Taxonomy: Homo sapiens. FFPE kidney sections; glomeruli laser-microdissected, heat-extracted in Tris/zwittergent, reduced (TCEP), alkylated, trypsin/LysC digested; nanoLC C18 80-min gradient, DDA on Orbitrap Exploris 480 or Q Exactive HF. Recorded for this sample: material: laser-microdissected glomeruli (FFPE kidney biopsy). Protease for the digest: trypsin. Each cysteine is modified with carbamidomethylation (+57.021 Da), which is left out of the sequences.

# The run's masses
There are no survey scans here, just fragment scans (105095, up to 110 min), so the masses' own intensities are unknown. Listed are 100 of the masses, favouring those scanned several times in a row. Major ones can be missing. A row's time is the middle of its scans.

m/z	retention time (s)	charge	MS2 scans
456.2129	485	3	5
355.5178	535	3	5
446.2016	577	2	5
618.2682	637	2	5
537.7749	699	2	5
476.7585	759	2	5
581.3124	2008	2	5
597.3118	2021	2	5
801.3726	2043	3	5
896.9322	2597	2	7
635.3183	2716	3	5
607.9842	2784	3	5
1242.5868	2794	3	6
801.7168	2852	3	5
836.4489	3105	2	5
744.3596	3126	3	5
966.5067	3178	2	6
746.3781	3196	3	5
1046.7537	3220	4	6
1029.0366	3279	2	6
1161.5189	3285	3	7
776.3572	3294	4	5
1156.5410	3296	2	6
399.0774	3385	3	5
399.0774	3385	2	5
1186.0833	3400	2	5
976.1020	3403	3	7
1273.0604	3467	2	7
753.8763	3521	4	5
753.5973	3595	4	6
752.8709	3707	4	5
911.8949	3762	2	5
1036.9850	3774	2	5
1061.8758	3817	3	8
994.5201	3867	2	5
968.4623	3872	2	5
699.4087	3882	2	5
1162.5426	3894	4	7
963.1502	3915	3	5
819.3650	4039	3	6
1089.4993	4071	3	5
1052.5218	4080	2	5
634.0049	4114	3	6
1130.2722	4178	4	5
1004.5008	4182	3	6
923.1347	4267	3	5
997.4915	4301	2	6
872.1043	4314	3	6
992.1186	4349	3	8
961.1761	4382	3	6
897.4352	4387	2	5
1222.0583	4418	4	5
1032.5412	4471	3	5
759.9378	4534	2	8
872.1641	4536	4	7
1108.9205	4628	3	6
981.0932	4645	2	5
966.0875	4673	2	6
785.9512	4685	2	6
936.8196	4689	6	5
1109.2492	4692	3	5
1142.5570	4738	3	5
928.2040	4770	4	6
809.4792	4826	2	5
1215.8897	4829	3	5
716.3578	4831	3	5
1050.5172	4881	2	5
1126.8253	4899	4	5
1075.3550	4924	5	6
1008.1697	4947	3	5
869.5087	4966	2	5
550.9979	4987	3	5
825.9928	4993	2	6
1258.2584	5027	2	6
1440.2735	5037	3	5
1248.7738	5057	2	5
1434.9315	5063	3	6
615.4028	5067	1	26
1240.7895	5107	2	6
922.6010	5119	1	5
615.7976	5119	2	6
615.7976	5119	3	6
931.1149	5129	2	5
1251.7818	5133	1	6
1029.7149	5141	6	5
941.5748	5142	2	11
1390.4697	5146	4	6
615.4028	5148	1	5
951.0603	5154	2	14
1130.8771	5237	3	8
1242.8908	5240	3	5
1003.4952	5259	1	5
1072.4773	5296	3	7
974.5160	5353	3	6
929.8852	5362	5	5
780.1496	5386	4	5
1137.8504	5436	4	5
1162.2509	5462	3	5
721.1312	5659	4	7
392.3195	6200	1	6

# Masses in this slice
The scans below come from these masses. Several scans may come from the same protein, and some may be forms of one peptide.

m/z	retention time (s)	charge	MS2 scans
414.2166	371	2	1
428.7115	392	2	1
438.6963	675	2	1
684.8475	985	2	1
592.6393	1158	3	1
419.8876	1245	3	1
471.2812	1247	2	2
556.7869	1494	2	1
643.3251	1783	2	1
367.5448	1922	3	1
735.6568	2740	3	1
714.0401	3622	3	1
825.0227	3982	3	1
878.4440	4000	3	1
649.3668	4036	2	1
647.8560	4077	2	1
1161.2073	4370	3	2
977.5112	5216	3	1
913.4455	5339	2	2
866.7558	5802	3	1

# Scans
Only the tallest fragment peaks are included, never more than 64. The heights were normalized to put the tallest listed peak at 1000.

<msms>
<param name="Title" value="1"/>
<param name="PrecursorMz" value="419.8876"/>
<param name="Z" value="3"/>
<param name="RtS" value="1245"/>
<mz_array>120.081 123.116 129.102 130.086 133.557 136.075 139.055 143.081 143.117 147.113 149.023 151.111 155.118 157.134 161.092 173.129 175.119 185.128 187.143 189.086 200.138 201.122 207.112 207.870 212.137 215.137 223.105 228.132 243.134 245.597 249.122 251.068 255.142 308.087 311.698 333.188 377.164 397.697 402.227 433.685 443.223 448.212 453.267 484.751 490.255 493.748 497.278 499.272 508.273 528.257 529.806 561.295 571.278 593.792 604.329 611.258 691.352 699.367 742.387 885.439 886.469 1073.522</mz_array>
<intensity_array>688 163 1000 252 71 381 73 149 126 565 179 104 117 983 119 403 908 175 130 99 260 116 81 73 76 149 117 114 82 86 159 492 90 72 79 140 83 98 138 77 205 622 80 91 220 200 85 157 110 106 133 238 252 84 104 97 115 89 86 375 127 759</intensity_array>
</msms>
Potential peptides:
1) ALSTGEKGFGYK, 90%
Protein: Peptidyl-prolyl cis-trans isomerase A (PPIA, P62937)
Peaks accounted for: 120.081 (immonium F) | 129.102 (y1-H2O) | 130.086 (y1-NH3) | 136.075 (immonium Y) | 147.113 (y1) | 157.134 (a2) | 185.128 (b2) | 249.122 (y4-NH3²⁺) | 333.188 (internal KGF) | 443.223 (y8²⁺) | 484.751 (y9-H2O²⁺) | 493.748 (y9²⁺) | 528.257 (y10-H2O²⁺) | 571.278 (y5) | 699.367 (y6) | 885.439 (y8) | 1073.522 (y10)

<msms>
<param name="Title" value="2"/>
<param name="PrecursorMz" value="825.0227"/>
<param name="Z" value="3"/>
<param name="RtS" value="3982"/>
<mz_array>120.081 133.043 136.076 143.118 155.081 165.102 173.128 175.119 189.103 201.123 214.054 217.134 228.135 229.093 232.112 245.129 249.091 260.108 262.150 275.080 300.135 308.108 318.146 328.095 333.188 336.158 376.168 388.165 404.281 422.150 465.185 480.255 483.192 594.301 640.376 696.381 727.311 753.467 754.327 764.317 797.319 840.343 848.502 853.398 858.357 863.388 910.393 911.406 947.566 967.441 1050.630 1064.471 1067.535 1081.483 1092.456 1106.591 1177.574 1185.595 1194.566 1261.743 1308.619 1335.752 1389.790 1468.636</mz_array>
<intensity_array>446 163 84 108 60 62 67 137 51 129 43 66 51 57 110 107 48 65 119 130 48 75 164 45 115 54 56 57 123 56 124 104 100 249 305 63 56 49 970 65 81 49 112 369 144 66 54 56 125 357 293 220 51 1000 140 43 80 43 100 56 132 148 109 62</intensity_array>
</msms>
Potential peptides:
1) FSTM(ox)PFMFCNINNVCNFASR, 99%
Protein: Collagen alpha-5(IV) chain (COL4A5, P29400)
Peaks accounted for: 120.081 (immonium F) | 133.043 (immonium C(cam)) | 175.119 (y1) | 228.135 (internal NI) | 229.093 (internal NN) | 232.112 (internal VC-CO) | 245.129 (y2-NH3) | 249.091 (internal TM(ox)) | 260.108 (internal VC) | 262.150 (y2) | 275.080 (internal CN) | 308.108 (internal FC) | 318.146 (b3-H2O) | 333.188 (y3) | 336.158 (b3) | 376.168 (internal PFM) | 388.165 (internal CNI) | 422.150 (internal FCN) | 465.185 (b4-H2O) | 480.255 (y4) | 483.192 (b4) | 594.301 (y5) | 727.311 (b6) | 754.327 (y6) | 840.343 (b7-H2O) | 853.398 (y7) | 858.357 (b7) | 967.441 (y8) | 1064.471 (y9-NH3) | 1081.483 (y9) | 1194.566 (y10) | 1308.619 (y11) | 1468.636 (y12)

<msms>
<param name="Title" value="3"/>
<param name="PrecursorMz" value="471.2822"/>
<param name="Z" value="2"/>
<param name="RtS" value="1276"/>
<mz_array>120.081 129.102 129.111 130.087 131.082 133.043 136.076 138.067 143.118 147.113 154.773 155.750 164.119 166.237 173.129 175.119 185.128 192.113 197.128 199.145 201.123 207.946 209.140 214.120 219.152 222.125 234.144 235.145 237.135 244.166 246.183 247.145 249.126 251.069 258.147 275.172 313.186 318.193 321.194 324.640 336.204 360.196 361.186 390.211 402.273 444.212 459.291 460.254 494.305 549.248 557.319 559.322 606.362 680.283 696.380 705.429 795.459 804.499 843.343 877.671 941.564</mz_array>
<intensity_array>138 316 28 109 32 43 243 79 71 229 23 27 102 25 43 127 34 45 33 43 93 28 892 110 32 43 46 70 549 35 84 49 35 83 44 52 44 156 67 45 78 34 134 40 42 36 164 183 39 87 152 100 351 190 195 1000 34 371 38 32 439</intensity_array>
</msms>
Potential peptides:
1) HVVFGK(fo)VK, 90%
Protein: Peptidyl-prolyl cis-trans isomerase A (PPIA, P62937)
Peaks accounted for: 120.081 (immonium F) | 129.102 (y1-H2O) | 130.087 (y1-NH3) | 147.113 (y1) | 199.145 (internal VV) | 209.140 (a2) | 214.120 (internal GK(fo)) | 237.135 (b2) | 246.183 (y2) | 247.145 (internal VF) | 313.186 (internal GK(fo)V) | 318.193 (b3-H2O) | 336.204 (b3) | 361.186 (internal FGK(fo)) | 402.273 (y3) | 459.291 (y4) | 460.254 (internal VFGK(fo)) | 606.362 (y5) | 696.380 (b6) | 705.429 (y6) | 795.459 (b7) | 804.499 (y7) | 941.564 (parent)

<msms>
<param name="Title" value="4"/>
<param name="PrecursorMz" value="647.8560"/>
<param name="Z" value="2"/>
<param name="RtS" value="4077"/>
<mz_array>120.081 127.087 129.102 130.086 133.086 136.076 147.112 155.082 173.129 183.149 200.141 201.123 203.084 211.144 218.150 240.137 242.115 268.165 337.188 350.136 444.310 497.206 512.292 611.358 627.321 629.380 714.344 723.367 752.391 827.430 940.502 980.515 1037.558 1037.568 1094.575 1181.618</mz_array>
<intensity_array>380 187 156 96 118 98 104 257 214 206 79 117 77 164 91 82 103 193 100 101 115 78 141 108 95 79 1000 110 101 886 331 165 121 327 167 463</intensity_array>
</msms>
Potential peptides:
1) LSGPLISDFFAK, 99%
Protein: Cyclin-dependent kinase inhibitor 1C (CDKN1C, P49918)
Peaks accounted for: 120.081 (immonium F) | 127.087 (internal GP-CO) | 129.102 (y1-H2O) | 130.086 (y1-NH3) | 147.112 (y1) | 155.082 (internal GP) | 173.129 (a2) | 183.149 (internal PL-CO) | 201.123 (b2) | 211.144 (internal PL) | 218.150 (y2) | 240.137 (b3-H2O) | 242.115 (internal SGP) | 268.165 (internal GPL) | 337.188 (b4-H2O) | 350.136 (internal SDF) | 497.206 (internal SDFF) | 512.292 (y4) | 627.321 (y5) | 714.344 (y6) | 827.430 (y7) | 940.502 (y8) | 1037.568 (y9) | 1094.575 (y10) | 1181.618 (y11)

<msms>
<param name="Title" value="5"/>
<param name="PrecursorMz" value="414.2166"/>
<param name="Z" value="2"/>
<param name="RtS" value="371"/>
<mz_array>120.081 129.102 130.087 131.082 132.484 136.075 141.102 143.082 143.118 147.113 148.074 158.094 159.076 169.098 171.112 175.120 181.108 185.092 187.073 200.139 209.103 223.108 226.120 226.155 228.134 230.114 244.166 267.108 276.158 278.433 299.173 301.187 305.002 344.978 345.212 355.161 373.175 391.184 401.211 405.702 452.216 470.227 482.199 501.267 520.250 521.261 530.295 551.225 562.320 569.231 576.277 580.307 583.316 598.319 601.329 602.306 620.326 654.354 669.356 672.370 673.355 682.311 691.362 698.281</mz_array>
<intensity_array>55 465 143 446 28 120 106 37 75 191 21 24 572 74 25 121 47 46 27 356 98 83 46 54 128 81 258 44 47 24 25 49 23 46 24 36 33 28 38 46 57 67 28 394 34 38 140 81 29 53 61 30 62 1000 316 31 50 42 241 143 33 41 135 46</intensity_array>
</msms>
Potential peptides:
1) SAAPPQEK, 99%
Protein: Calpastatin (CAST, P20810)
Peaks accounted for: 129.102 (y1-H2O) | 130.087 (y1-NH3) | 131.082 (a2) | 141.102 (internal AP-CO) | 143.082 (internal AA) | 147.113 (y1) | 159.076 (b2) | 169.098 (internal AP) | 226.120 (internal PQ) | 230.114 (b3) | 276.158 (y2) | 355.161 (internal PQE) | 405.702 (parent-NH3²⁺) | 452.216 (internal PPQE) | 501.267 (y4) | 580.307 (y5-H2O) | 598.319 (y5) | 669.356 (y6)
Probable co-eluting peptide: HESGASIK (2+, m/z 414.71): 267.108 (b2) | 482.199 (b5) | 562.320 (y6) | 569.231 (b6) | 682.311 (b7) | 691.362 (y7)

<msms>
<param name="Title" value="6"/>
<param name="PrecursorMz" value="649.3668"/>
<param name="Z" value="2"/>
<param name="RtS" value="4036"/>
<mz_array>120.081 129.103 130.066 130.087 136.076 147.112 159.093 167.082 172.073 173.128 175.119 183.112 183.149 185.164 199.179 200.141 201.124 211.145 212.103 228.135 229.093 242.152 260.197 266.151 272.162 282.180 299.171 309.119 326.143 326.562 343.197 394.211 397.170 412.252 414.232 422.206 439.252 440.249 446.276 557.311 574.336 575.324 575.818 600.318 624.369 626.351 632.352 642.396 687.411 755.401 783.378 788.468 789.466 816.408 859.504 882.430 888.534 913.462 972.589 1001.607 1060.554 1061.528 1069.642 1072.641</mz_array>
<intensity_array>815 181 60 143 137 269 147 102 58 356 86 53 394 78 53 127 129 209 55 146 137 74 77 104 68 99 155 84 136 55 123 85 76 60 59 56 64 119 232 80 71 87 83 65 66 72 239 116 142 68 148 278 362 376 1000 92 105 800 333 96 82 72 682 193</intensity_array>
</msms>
Potential peptides:
1) GGNPLATLQWLK, 99%
Protein: Nephrin (NPHS1, O60500)
Peaks accounted for: 129.103 (y1-H2O) | 130.087 (y1-NH3) | 147.112 (y1) | 159.093 (immonium W) | 229.093 (b3) | 260.197 (y2) | 282.180 (internal PLA) | 309.119 (b4-NH3) | 326.143 (b4) | 343.197 (internal TLQ) | 414.232 (internal ATLQ) | 422.206 (b5-NH3) | 446.276 (y3) | 557.311 (y4-NH3) | 574.336 (y4) | 624.369 (internal PLATLQ) | 788.468 (y6) | 859.504 (y7) | 972.589 (y8) | 1069.642 (y9)

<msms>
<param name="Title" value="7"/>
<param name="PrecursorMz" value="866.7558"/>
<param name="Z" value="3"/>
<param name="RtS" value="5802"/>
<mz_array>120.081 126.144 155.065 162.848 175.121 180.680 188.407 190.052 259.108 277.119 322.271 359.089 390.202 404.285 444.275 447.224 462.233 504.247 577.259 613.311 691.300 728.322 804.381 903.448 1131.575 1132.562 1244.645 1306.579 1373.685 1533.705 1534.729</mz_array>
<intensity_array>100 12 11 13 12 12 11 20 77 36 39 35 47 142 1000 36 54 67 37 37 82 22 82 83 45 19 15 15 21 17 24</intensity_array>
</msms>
Potential peptides:
1) (ac)-SFLGGFFGPICEIDIVLNDGETR, 99%
Protein: Vacuolar protein sorting-associated protein 26A (VPS26A, O75436)
Peaks accounted for: 120.081 (immonium F) | 175.121 (y1) | 259.108 (b2-H2O) | 277.119 (b2) | 390.202 (b3) | 447.224 (b4) | 462.233 (y4) | 504.247 (b5) | 577.259 (y5) | 691.300 (y6) | 804.381 (y7) | 903.448 (y8) | 1131.575 (y10) | 1244.645 (y11) | 1373.685 (y12) | 1533.705 (y13)

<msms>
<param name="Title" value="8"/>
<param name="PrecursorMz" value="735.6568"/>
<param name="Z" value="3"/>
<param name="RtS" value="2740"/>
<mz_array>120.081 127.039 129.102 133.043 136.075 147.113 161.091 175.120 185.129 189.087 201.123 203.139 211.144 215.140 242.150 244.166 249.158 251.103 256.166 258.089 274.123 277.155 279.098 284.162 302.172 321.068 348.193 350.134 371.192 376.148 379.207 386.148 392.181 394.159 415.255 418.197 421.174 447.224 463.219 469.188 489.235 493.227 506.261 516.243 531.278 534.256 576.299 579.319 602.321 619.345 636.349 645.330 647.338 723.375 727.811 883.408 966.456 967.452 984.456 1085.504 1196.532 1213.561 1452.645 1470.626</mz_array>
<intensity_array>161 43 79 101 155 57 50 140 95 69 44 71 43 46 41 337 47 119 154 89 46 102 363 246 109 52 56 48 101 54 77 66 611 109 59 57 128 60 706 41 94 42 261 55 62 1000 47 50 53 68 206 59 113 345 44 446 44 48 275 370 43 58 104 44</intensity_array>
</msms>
Potential peptides:
1) TSILCCPCQTTCSGSLGFR, 99%
Protein: Keratin-associated protein 13-4 (KRTAP13-4, Q3LI77) (or a close relative), a common contaminant
Peaks accounted for: 120.081 (immonium F) | 133.043 (immonium C(cam)) | 161.091 (a2) | 175.120 (y1) | 189.087 (b2) | 201.123 (internal SI) | 258.089 (internal CP) | 274.123 (internal LC) | 284.162 (b3-H2O) | 302.172 (b3) | 321.068 (internal CC) | 379.207 (y3) | 386.148 (internal PCQ) | 415.255 (b4) | 534.256 (y10-H2O²⁺) | 579.319 (y5) | 636.349 (y6) | 723.375 (y7) | 883.408 (y8) | 966.456 (y9-H2O) | 967.452 (y9-H2O isotope) | 984.456 (y9) | 1085.504 (y10) | 1196.532 (y11-NH3) | 1213.561 (y11) | 1452.645 (y13-H2O) | 1470.626 (y13)

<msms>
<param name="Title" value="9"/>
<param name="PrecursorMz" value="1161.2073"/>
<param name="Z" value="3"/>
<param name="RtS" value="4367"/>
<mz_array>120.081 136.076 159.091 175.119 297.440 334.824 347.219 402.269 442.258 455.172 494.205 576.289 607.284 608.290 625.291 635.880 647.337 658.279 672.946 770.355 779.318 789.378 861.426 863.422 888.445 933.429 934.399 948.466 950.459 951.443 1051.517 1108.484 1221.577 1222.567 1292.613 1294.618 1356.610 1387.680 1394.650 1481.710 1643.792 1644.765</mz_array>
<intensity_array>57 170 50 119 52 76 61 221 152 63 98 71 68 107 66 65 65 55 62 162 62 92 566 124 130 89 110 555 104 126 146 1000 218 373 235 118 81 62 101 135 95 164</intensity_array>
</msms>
Potential peptides:
1) SFGGYLYYPGSYPSSLVYSTALCSPSTCQLR, 90%
Protein: Keratin-associated protein 13-4 (KRTAP13-4, Q3LI77) (or a close relative), a common contaminant
Peaks accounted for: 120.081 (immonium F) | 136.076 (immonium Y) | 175.119 (y1) | 494.205 (b5-H2O) | 576.289 (y4) | 607.284 (b6-H2O) | 625.291 (b6) | 647.337 (internal PSSLVY) | 770.355 (b7-H2O) | 861.426 (y7) | 933.429 (b8-H2O) | 948.466 (y8) | 951.443 (b8) | 1108.484 (y9) | 1221.577 (y10) | 1292.613 (y11)

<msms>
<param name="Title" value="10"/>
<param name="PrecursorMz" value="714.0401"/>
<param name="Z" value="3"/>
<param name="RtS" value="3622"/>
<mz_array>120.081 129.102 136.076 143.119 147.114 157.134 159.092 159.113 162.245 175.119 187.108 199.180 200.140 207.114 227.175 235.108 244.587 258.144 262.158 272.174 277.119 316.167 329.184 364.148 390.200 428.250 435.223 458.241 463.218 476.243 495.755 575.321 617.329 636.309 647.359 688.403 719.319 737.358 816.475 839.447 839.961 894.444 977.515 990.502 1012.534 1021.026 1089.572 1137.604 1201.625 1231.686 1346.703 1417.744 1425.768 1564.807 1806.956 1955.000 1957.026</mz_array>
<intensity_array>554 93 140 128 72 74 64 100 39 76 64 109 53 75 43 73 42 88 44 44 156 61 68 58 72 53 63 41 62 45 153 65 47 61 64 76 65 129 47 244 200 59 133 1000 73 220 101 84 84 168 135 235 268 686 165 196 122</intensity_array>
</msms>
Potential peptides:
1) VSFELFADKVPK(ac)TAENFR, 75%
2) VSFELFADK(ac)VPKTAENFR, 10%
Protein: Peptidyl-prolyl cis-trans isomerase A (PPIA, P62937)
Fragments explained for the first candidate: 120.081 (immonium F) | 143.119 (immonium K(ac)) | 159.113 (a2) | 175.119 (y1) | 187.108 (b2) | 207.114 (internal SF-CO) | 235.108 (internal SF) | 277.119 (internal FE) | 316.167 (b3-H2O) | 364.148 (internal SFE) | 390.200 (internal FEL) | 435.223 (a4) | 463.218 (b4) | 617.329 (b11²⁺) | 636.309 (y5) | 737.358 (y6) | 839.447 (y14²⁺) | 977.515 (y16²⁺) | 1021.026 (y17²⁺) | 1231.686 (y10) | 1346.703 (y11) | 1417.744 (y12) | 1564.807 (y13) | 1806.956 (y15)

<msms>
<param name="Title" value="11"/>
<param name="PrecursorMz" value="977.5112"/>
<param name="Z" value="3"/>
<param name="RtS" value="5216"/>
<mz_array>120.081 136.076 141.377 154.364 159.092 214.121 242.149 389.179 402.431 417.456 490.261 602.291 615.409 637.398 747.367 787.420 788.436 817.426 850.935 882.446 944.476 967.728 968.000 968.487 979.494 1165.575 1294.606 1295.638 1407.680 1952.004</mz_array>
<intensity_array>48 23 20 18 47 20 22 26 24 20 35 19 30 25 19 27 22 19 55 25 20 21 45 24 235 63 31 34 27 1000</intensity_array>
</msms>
Potential peptides:
1) ASFTVNVLFPPGPPVIEWPGLDEGHVR, 60%
2) other, 40%
Protein: Nephrin (NPHS1, O60500), if the peptide is right
Peaks accounted for: 120.081 (immonium F) | 159.092 (immonium W) | 389.179 (b4-H2O) | 490.261 (y9²⁺) | 602.291 (b6-H2O) | 850.935 (y15²⁺) | 882.446 (y8) | 968.000 (y18-NH3²⁺) | 979.494 (y9) | 1165.575 (y10) | 1294.606 (y11) | 1407.680 (y12) | 1952.004 (b18)

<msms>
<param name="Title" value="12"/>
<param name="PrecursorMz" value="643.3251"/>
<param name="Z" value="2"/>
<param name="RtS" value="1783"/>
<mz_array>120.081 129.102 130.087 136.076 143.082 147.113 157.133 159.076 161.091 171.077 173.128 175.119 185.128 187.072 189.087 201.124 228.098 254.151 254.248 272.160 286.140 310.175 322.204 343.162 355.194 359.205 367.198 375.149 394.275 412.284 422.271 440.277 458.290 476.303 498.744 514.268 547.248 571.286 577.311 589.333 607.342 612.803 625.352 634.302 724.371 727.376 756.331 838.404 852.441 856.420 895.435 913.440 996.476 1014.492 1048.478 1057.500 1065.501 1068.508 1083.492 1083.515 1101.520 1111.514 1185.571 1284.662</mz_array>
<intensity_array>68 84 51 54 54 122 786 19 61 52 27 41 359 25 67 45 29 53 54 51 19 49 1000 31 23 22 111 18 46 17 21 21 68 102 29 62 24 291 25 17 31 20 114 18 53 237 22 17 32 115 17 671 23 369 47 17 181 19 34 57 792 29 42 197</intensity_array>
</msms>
Against scan 1, the neutral mass is about 27.99 Da heavier. Shared peaks include scan 1's b2, y1 and y5. Shifted by that mass: scan 1's y6 to 727.376, y8 to 913.440, y10 to 1101.520.
Potential peptides:
1) ALSTGEK(fo)GFGYK, 90%
Protein: Peptidyl-prolyl cis-trans isomerase A (PPIA, P62937)
Peaks accounted for: 120.081 (immonium F) | 129.102 (y1-H2O) | 130.087 (y1-NH3) | 136.076 (immonium Y) | 147.113 (y1) | 157.133 (a2) | 159.076 (internal TG) | 161.091 (internal ST-CO) | 171.077 (internal ST-H2O) | 173.128 (internal LS-CO) | 185.128 (b2) | 187.072 (internal GE) | 189.087 (internal ST) | 201.124 (internal LS) | 254.151 (b3-H2O) | 272.160 (b3) | 286.140 (internal EK(fo)) | 310.175 (y2) | 343.162 (internal GEK(fo)) | 355.194 (b4-H2O) | 367.198 (y3) | 375.149 (internal STGE) | 498.744 (y9-H2O²⁺) | 514.268 (y4) | 571.286 (y5) | 727.376 (y6) | 838.404 (y7-H2O) | 856.420 (y7) | 895.435 (y8-H2O) | 913.440 (y8) | 996.476 (y9-H2O) | 1014.492 (y9) | 1083.515 (y10-H2O) | 1101.520 (y10)

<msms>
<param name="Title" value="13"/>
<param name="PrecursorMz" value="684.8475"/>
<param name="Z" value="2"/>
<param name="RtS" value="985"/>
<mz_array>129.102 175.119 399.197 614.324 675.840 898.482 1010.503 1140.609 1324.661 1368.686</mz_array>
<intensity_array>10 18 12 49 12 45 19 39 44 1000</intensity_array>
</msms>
Potential peptides:
1) (ac)-GEIEQRPTPGSR, 90%
Protein: FERM, ARHGEF and pleckstrin domain-containing protein 1 (FARP1, Q9Y4F1)
Peaks accounted for: 175.119 (y1) | 399.197 (y4-NH3) | 614.324 (y6) | 675.840 (parent-H2O²⁺) | 898.482 (y8) | 1010.503 (y9-NH3) | 1140.609 (y10) | 1368.686 (parent)

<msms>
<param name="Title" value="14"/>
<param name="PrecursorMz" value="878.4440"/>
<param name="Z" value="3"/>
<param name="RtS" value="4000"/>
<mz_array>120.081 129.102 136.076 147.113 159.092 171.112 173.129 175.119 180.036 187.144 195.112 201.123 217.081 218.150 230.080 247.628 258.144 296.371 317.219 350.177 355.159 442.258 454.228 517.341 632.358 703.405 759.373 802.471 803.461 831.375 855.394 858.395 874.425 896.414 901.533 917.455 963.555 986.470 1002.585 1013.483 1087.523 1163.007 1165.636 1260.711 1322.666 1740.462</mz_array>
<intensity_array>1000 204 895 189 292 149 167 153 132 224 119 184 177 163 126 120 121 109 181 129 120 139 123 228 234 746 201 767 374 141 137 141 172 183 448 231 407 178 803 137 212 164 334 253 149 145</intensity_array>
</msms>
Potential peptides:
1) TILHYMGTSTFSEYTVVADISVAK, 99%
Protein: Alcohol dehydrogenase class-3 (ADH5, P11766)
Peaks accounted for: 120.081 (immonium F) | 129.102 (y1-H2O) | 136.076 (immonium Y) | 147.113 (y1) | 171.112 (internal VA) | 187.144 (a2) | 201.123 (y2-NH3) | 217.081 (internal SE) | 218.150 (y2) | 258.144 (internal SVA) | 317.219 (y3) | 442.258 (y9-H2O²⁺) | 517.341 (y5) | 632.358 (y6) | 703.405 (y7) | 759.373 (b6) | 802.471 (y8) | 901.533 (y9) | 917.455 (b8) | 986.470 (b9-H2O) | 1002.585 (y10) | 1087.523 (b10-H2O) | 1165.636 (y11)

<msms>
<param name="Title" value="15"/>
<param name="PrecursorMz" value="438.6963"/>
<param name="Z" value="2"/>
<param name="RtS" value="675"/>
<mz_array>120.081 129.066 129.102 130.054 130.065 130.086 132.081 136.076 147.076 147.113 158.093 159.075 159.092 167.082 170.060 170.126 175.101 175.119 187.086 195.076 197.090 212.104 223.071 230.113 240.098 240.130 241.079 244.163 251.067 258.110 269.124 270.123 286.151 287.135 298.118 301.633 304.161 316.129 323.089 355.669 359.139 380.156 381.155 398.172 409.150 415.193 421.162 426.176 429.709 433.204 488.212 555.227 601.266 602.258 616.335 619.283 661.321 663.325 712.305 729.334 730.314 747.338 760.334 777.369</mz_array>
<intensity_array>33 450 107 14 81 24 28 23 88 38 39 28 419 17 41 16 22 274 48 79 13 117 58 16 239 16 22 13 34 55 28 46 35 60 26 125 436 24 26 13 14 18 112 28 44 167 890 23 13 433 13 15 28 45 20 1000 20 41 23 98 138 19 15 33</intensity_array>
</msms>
Potential peptides:
1) QAQDEER picked at isotope +1, 75%
2) ENPTMER, 5%
3) other, 20%
Protein: Arf-GAP with SH3 domain, ANK repeat and PH domain-containing protein 2 (ASAP2, O43150), if the peptide is right
Fragments explained for the first candidate: 158.093 (y1-NH3) | 175.119 (y1) | 286.151 (y2-H2O) | 287.135 (y2-NH3) | 304.161 (y2) | 415.193 (y3-H2O) | 433.204 (y3) | 730.314 (y6-NH3) | 747.338 (y6)

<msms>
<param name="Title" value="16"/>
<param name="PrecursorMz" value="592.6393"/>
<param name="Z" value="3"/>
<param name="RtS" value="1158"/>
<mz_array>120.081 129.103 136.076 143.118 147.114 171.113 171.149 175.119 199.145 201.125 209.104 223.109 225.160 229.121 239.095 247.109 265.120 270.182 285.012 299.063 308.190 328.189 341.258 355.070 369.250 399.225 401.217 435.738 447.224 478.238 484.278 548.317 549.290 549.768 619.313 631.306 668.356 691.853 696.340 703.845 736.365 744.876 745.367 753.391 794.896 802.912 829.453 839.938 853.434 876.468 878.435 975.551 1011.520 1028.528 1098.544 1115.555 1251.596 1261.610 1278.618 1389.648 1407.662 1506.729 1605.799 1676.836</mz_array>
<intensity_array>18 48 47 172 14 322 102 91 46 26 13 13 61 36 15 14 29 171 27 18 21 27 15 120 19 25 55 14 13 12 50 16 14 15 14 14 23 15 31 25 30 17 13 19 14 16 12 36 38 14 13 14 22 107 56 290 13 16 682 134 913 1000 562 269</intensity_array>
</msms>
Potential peptides:
1) VAVVQYSGTGQQRPER picked at isotope +1, 80%
2) VAVVQ(deam)YSGTGQQRPER, 5%
Protein: Collagen alpha-1(VI) chain (COL6A1, P12109)
Fragments explained for the first candidate: 136.076 (immonium Y) | 143.118 (a2) | 171.113 (b2) | 175.119 (y1) | 270.182 (b3) | 341.258 (a4) | 369.250 (b4) | 401.217 (y3) | 549.768 (y10-NH3²⁺) | 631.306 (y11-NH3²⁺) | 668.356 (y5-NH3) | 703.845 (y12²⁺) | 802.912 (y14²⁺) | 853.434 (y7-NH3) | 1028.528 (y9) | 1098.544 (y10-NH3) | 1115.555 (y10) | 1278.618 (y11) | 1389.648 (y12-NH3)

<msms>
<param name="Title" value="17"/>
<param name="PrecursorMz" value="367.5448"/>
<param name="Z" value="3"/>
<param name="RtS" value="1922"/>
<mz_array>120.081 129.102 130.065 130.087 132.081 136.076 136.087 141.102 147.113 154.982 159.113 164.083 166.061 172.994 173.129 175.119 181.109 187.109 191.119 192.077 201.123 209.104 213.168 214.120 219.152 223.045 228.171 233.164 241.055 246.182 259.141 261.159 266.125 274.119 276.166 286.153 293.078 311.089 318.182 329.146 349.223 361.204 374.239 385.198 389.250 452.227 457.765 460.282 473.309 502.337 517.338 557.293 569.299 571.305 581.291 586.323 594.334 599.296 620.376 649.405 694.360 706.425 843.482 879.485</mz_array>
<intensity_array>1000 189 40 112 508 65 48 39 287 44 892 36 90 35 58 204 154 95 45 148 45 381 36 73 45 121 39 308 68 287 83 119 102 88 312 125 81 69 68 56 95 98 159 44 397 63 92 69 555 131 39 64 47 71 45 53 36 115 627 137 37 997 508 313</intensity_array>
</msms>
Potential peptides:
1) SVAHGFLITR, 99%
Protein: Collagen alpha-5(IV) chain (COL4A5, P29400)
Peaks accounted for: 120.081 (immonium F) | 159.113 (a2) | 175.119 (y1) | 181.109 (internal AH-CO) | 187.109 (b2) | 209.104 (internal AH) | 233.164 (internal FL-CO) | 259.141 (y2-NH3) | 261.159 (internal FL) | 266.125 (internal AHG) | 276.166 (y2) | 318.182 (internal GFL) | 389.250 (y3) | 452.227 (b5) | 457.765 (y8²⁺) | 502.337 (y4) | 581.291 (b6-H2O) | 599.296 (b6) | 649.405 (y5) | 694.360 (b7-H2O) | 706.425 (y6) | 843.482 (y7)

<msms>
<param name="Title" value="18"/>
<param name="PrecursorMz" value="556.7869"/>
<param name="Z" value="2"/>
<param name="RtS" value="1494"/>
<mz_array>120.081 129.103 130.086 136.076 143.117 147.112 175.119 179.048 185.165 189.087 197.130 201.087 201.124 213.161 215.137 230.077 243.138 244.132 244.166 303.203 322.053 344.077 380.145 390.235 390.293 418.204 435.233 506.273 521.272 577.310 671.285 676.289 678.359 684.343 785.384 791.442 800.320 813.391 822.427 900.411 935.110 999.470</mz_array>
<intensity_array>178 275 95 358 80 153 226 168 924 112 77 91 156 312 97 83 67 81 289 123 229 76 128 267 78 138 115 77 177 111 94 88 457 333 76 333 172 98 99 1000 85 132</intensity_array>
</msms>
Potential peptides:
1) LVSEYMSK(fo)K, 90%
Protein: Alcohol dehydrogenase class-3 (ADH5, P11766)
Peaks accounted for: 129.103 (y1-H2O) | 130.086 (y1-NH3) | 136.076 (immonium Y) | 147.112 (y1) | 185.165 (a2) | 213.161 (b2) | 303.203 (y2) | 380.145 (internal SEY) | 390.235 (y3) | 521.272 (y4) | 684.343 (y5) | 813.391 (y6) | 900.411 (y7) | 999.470 (y8)

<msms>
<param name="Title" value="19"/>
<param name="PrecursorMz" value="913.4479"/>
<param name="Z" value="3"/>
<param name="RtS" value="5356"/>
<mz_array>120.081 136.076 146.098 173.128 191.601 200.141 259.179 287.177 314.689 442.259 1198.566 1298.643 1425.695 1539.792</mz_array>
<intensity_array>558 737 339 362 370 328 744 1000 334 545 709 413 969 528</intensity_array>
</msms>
Potential peptides: none found

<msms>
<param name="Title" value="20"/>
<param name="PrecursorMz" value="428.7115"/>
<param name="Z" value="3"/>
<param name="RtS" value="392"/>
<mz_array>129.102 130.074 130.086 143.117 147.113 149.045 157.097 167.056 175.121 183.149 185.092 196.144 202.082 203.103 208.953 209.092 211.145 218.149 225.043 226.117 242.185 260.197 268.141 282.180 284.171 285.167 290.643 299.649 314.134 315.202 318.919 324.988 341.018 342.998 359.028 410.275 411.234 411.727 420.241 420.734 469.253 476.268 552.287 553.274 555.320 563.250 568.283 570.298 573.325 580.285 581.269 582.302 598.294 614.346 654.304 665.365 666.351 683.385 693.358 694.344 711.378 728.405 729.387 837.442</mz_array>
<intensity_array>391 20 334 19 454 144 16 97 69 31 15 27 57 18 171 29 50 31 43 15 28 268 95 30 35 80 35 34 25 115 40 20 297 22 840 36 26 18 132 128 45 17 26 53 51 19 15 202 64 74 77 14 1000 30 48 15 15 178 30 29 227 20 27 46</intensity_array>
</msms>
Potential peptides: unassigned

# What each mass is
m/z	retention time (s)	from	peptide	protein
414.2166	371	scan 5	SAAPPQEK	CAST
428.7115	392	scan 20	not assigned	-
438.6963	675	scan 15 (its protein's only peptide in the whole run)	QAQDEER picked at isotope +1 (uncertain)	ASAP2, if the peptide is right (rests on one peptide)
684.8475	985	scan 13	(ac)-GEIEQRPTPGSR	FARP1
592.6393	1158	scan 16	VAVVQYSGTGQQRPER picked at isotope +1 (uncertain)	COL6A1
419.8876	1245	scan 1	ALSTGEKGFGYK	PPIA
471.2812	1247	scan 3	HVVFGK(fo)VK	PPIA
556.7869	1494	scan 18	LVSEYMSK(fo)K	ADH5
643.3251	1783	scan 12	ALSTGEK(fo)GFGYK	PPIA
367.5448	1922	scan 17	SVAHGFLITR	COL4A5
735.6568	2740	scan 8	TSILCCPCQTTCSGSLGFR	KRTAP13-4 (or a close relative), a contaminant
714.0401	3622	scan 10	VSFELFADKVPK(ac)TAENFR (site uncertain)	PPIA
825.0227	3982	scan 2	FSTM(ox)PFMFCNINNVCNFASR	COL4A5
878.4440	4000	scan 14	TILHYMGTSTFSEYTVVADISVAK	ADH5
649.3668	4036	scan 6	GGNPLATLQWLK	NPHS1
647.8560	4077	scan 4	LSGPLISDFFAK	CDKN1C
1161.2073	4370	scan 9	SFGGYLYYPGSYPSSLVYSTALCSPSTCQLR	KRTAP13-4 (or a close relative), a contaminant
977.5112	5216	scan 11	ASFTVNVLFPPGPPVIEWPGLDEGHVR (uncertain)	NPHS1, if the peptide is right
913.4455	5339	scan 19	not assigned	-
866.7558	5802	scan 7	(ac)-SFLGGFFGPICEIDIVLNDGETR	VPS26A

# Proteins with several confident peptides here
- Scans 1, 3, 10 and 12: 3 peptides of Peptidyl-prolyl cis-trans isomerase A (PPIA, P62937). These scans cover residues 20-49 and 126-133 of its 165 residues.
- Scans 2 and 17: 2 peptides of Collagen alpha-5(IV) chain (COL4A5, P29400). These scans cover residues 1457-1466 and 1513-1532 of its 1685 residues.
- Scans 8 and 9: 2 peptides of Keratin-associated protein 13-4 (KRTAP13-4, Q3LI77), a common contaminant. These scans cover residues 14-44 and 70-88 of its 160 residues.
- Scans 14 and 18: 2 peptides of Alcohol dehydrogenase class-3 (ADH5, P11766). These scans cover residues 136-159 and 331-339 of its 374 residues.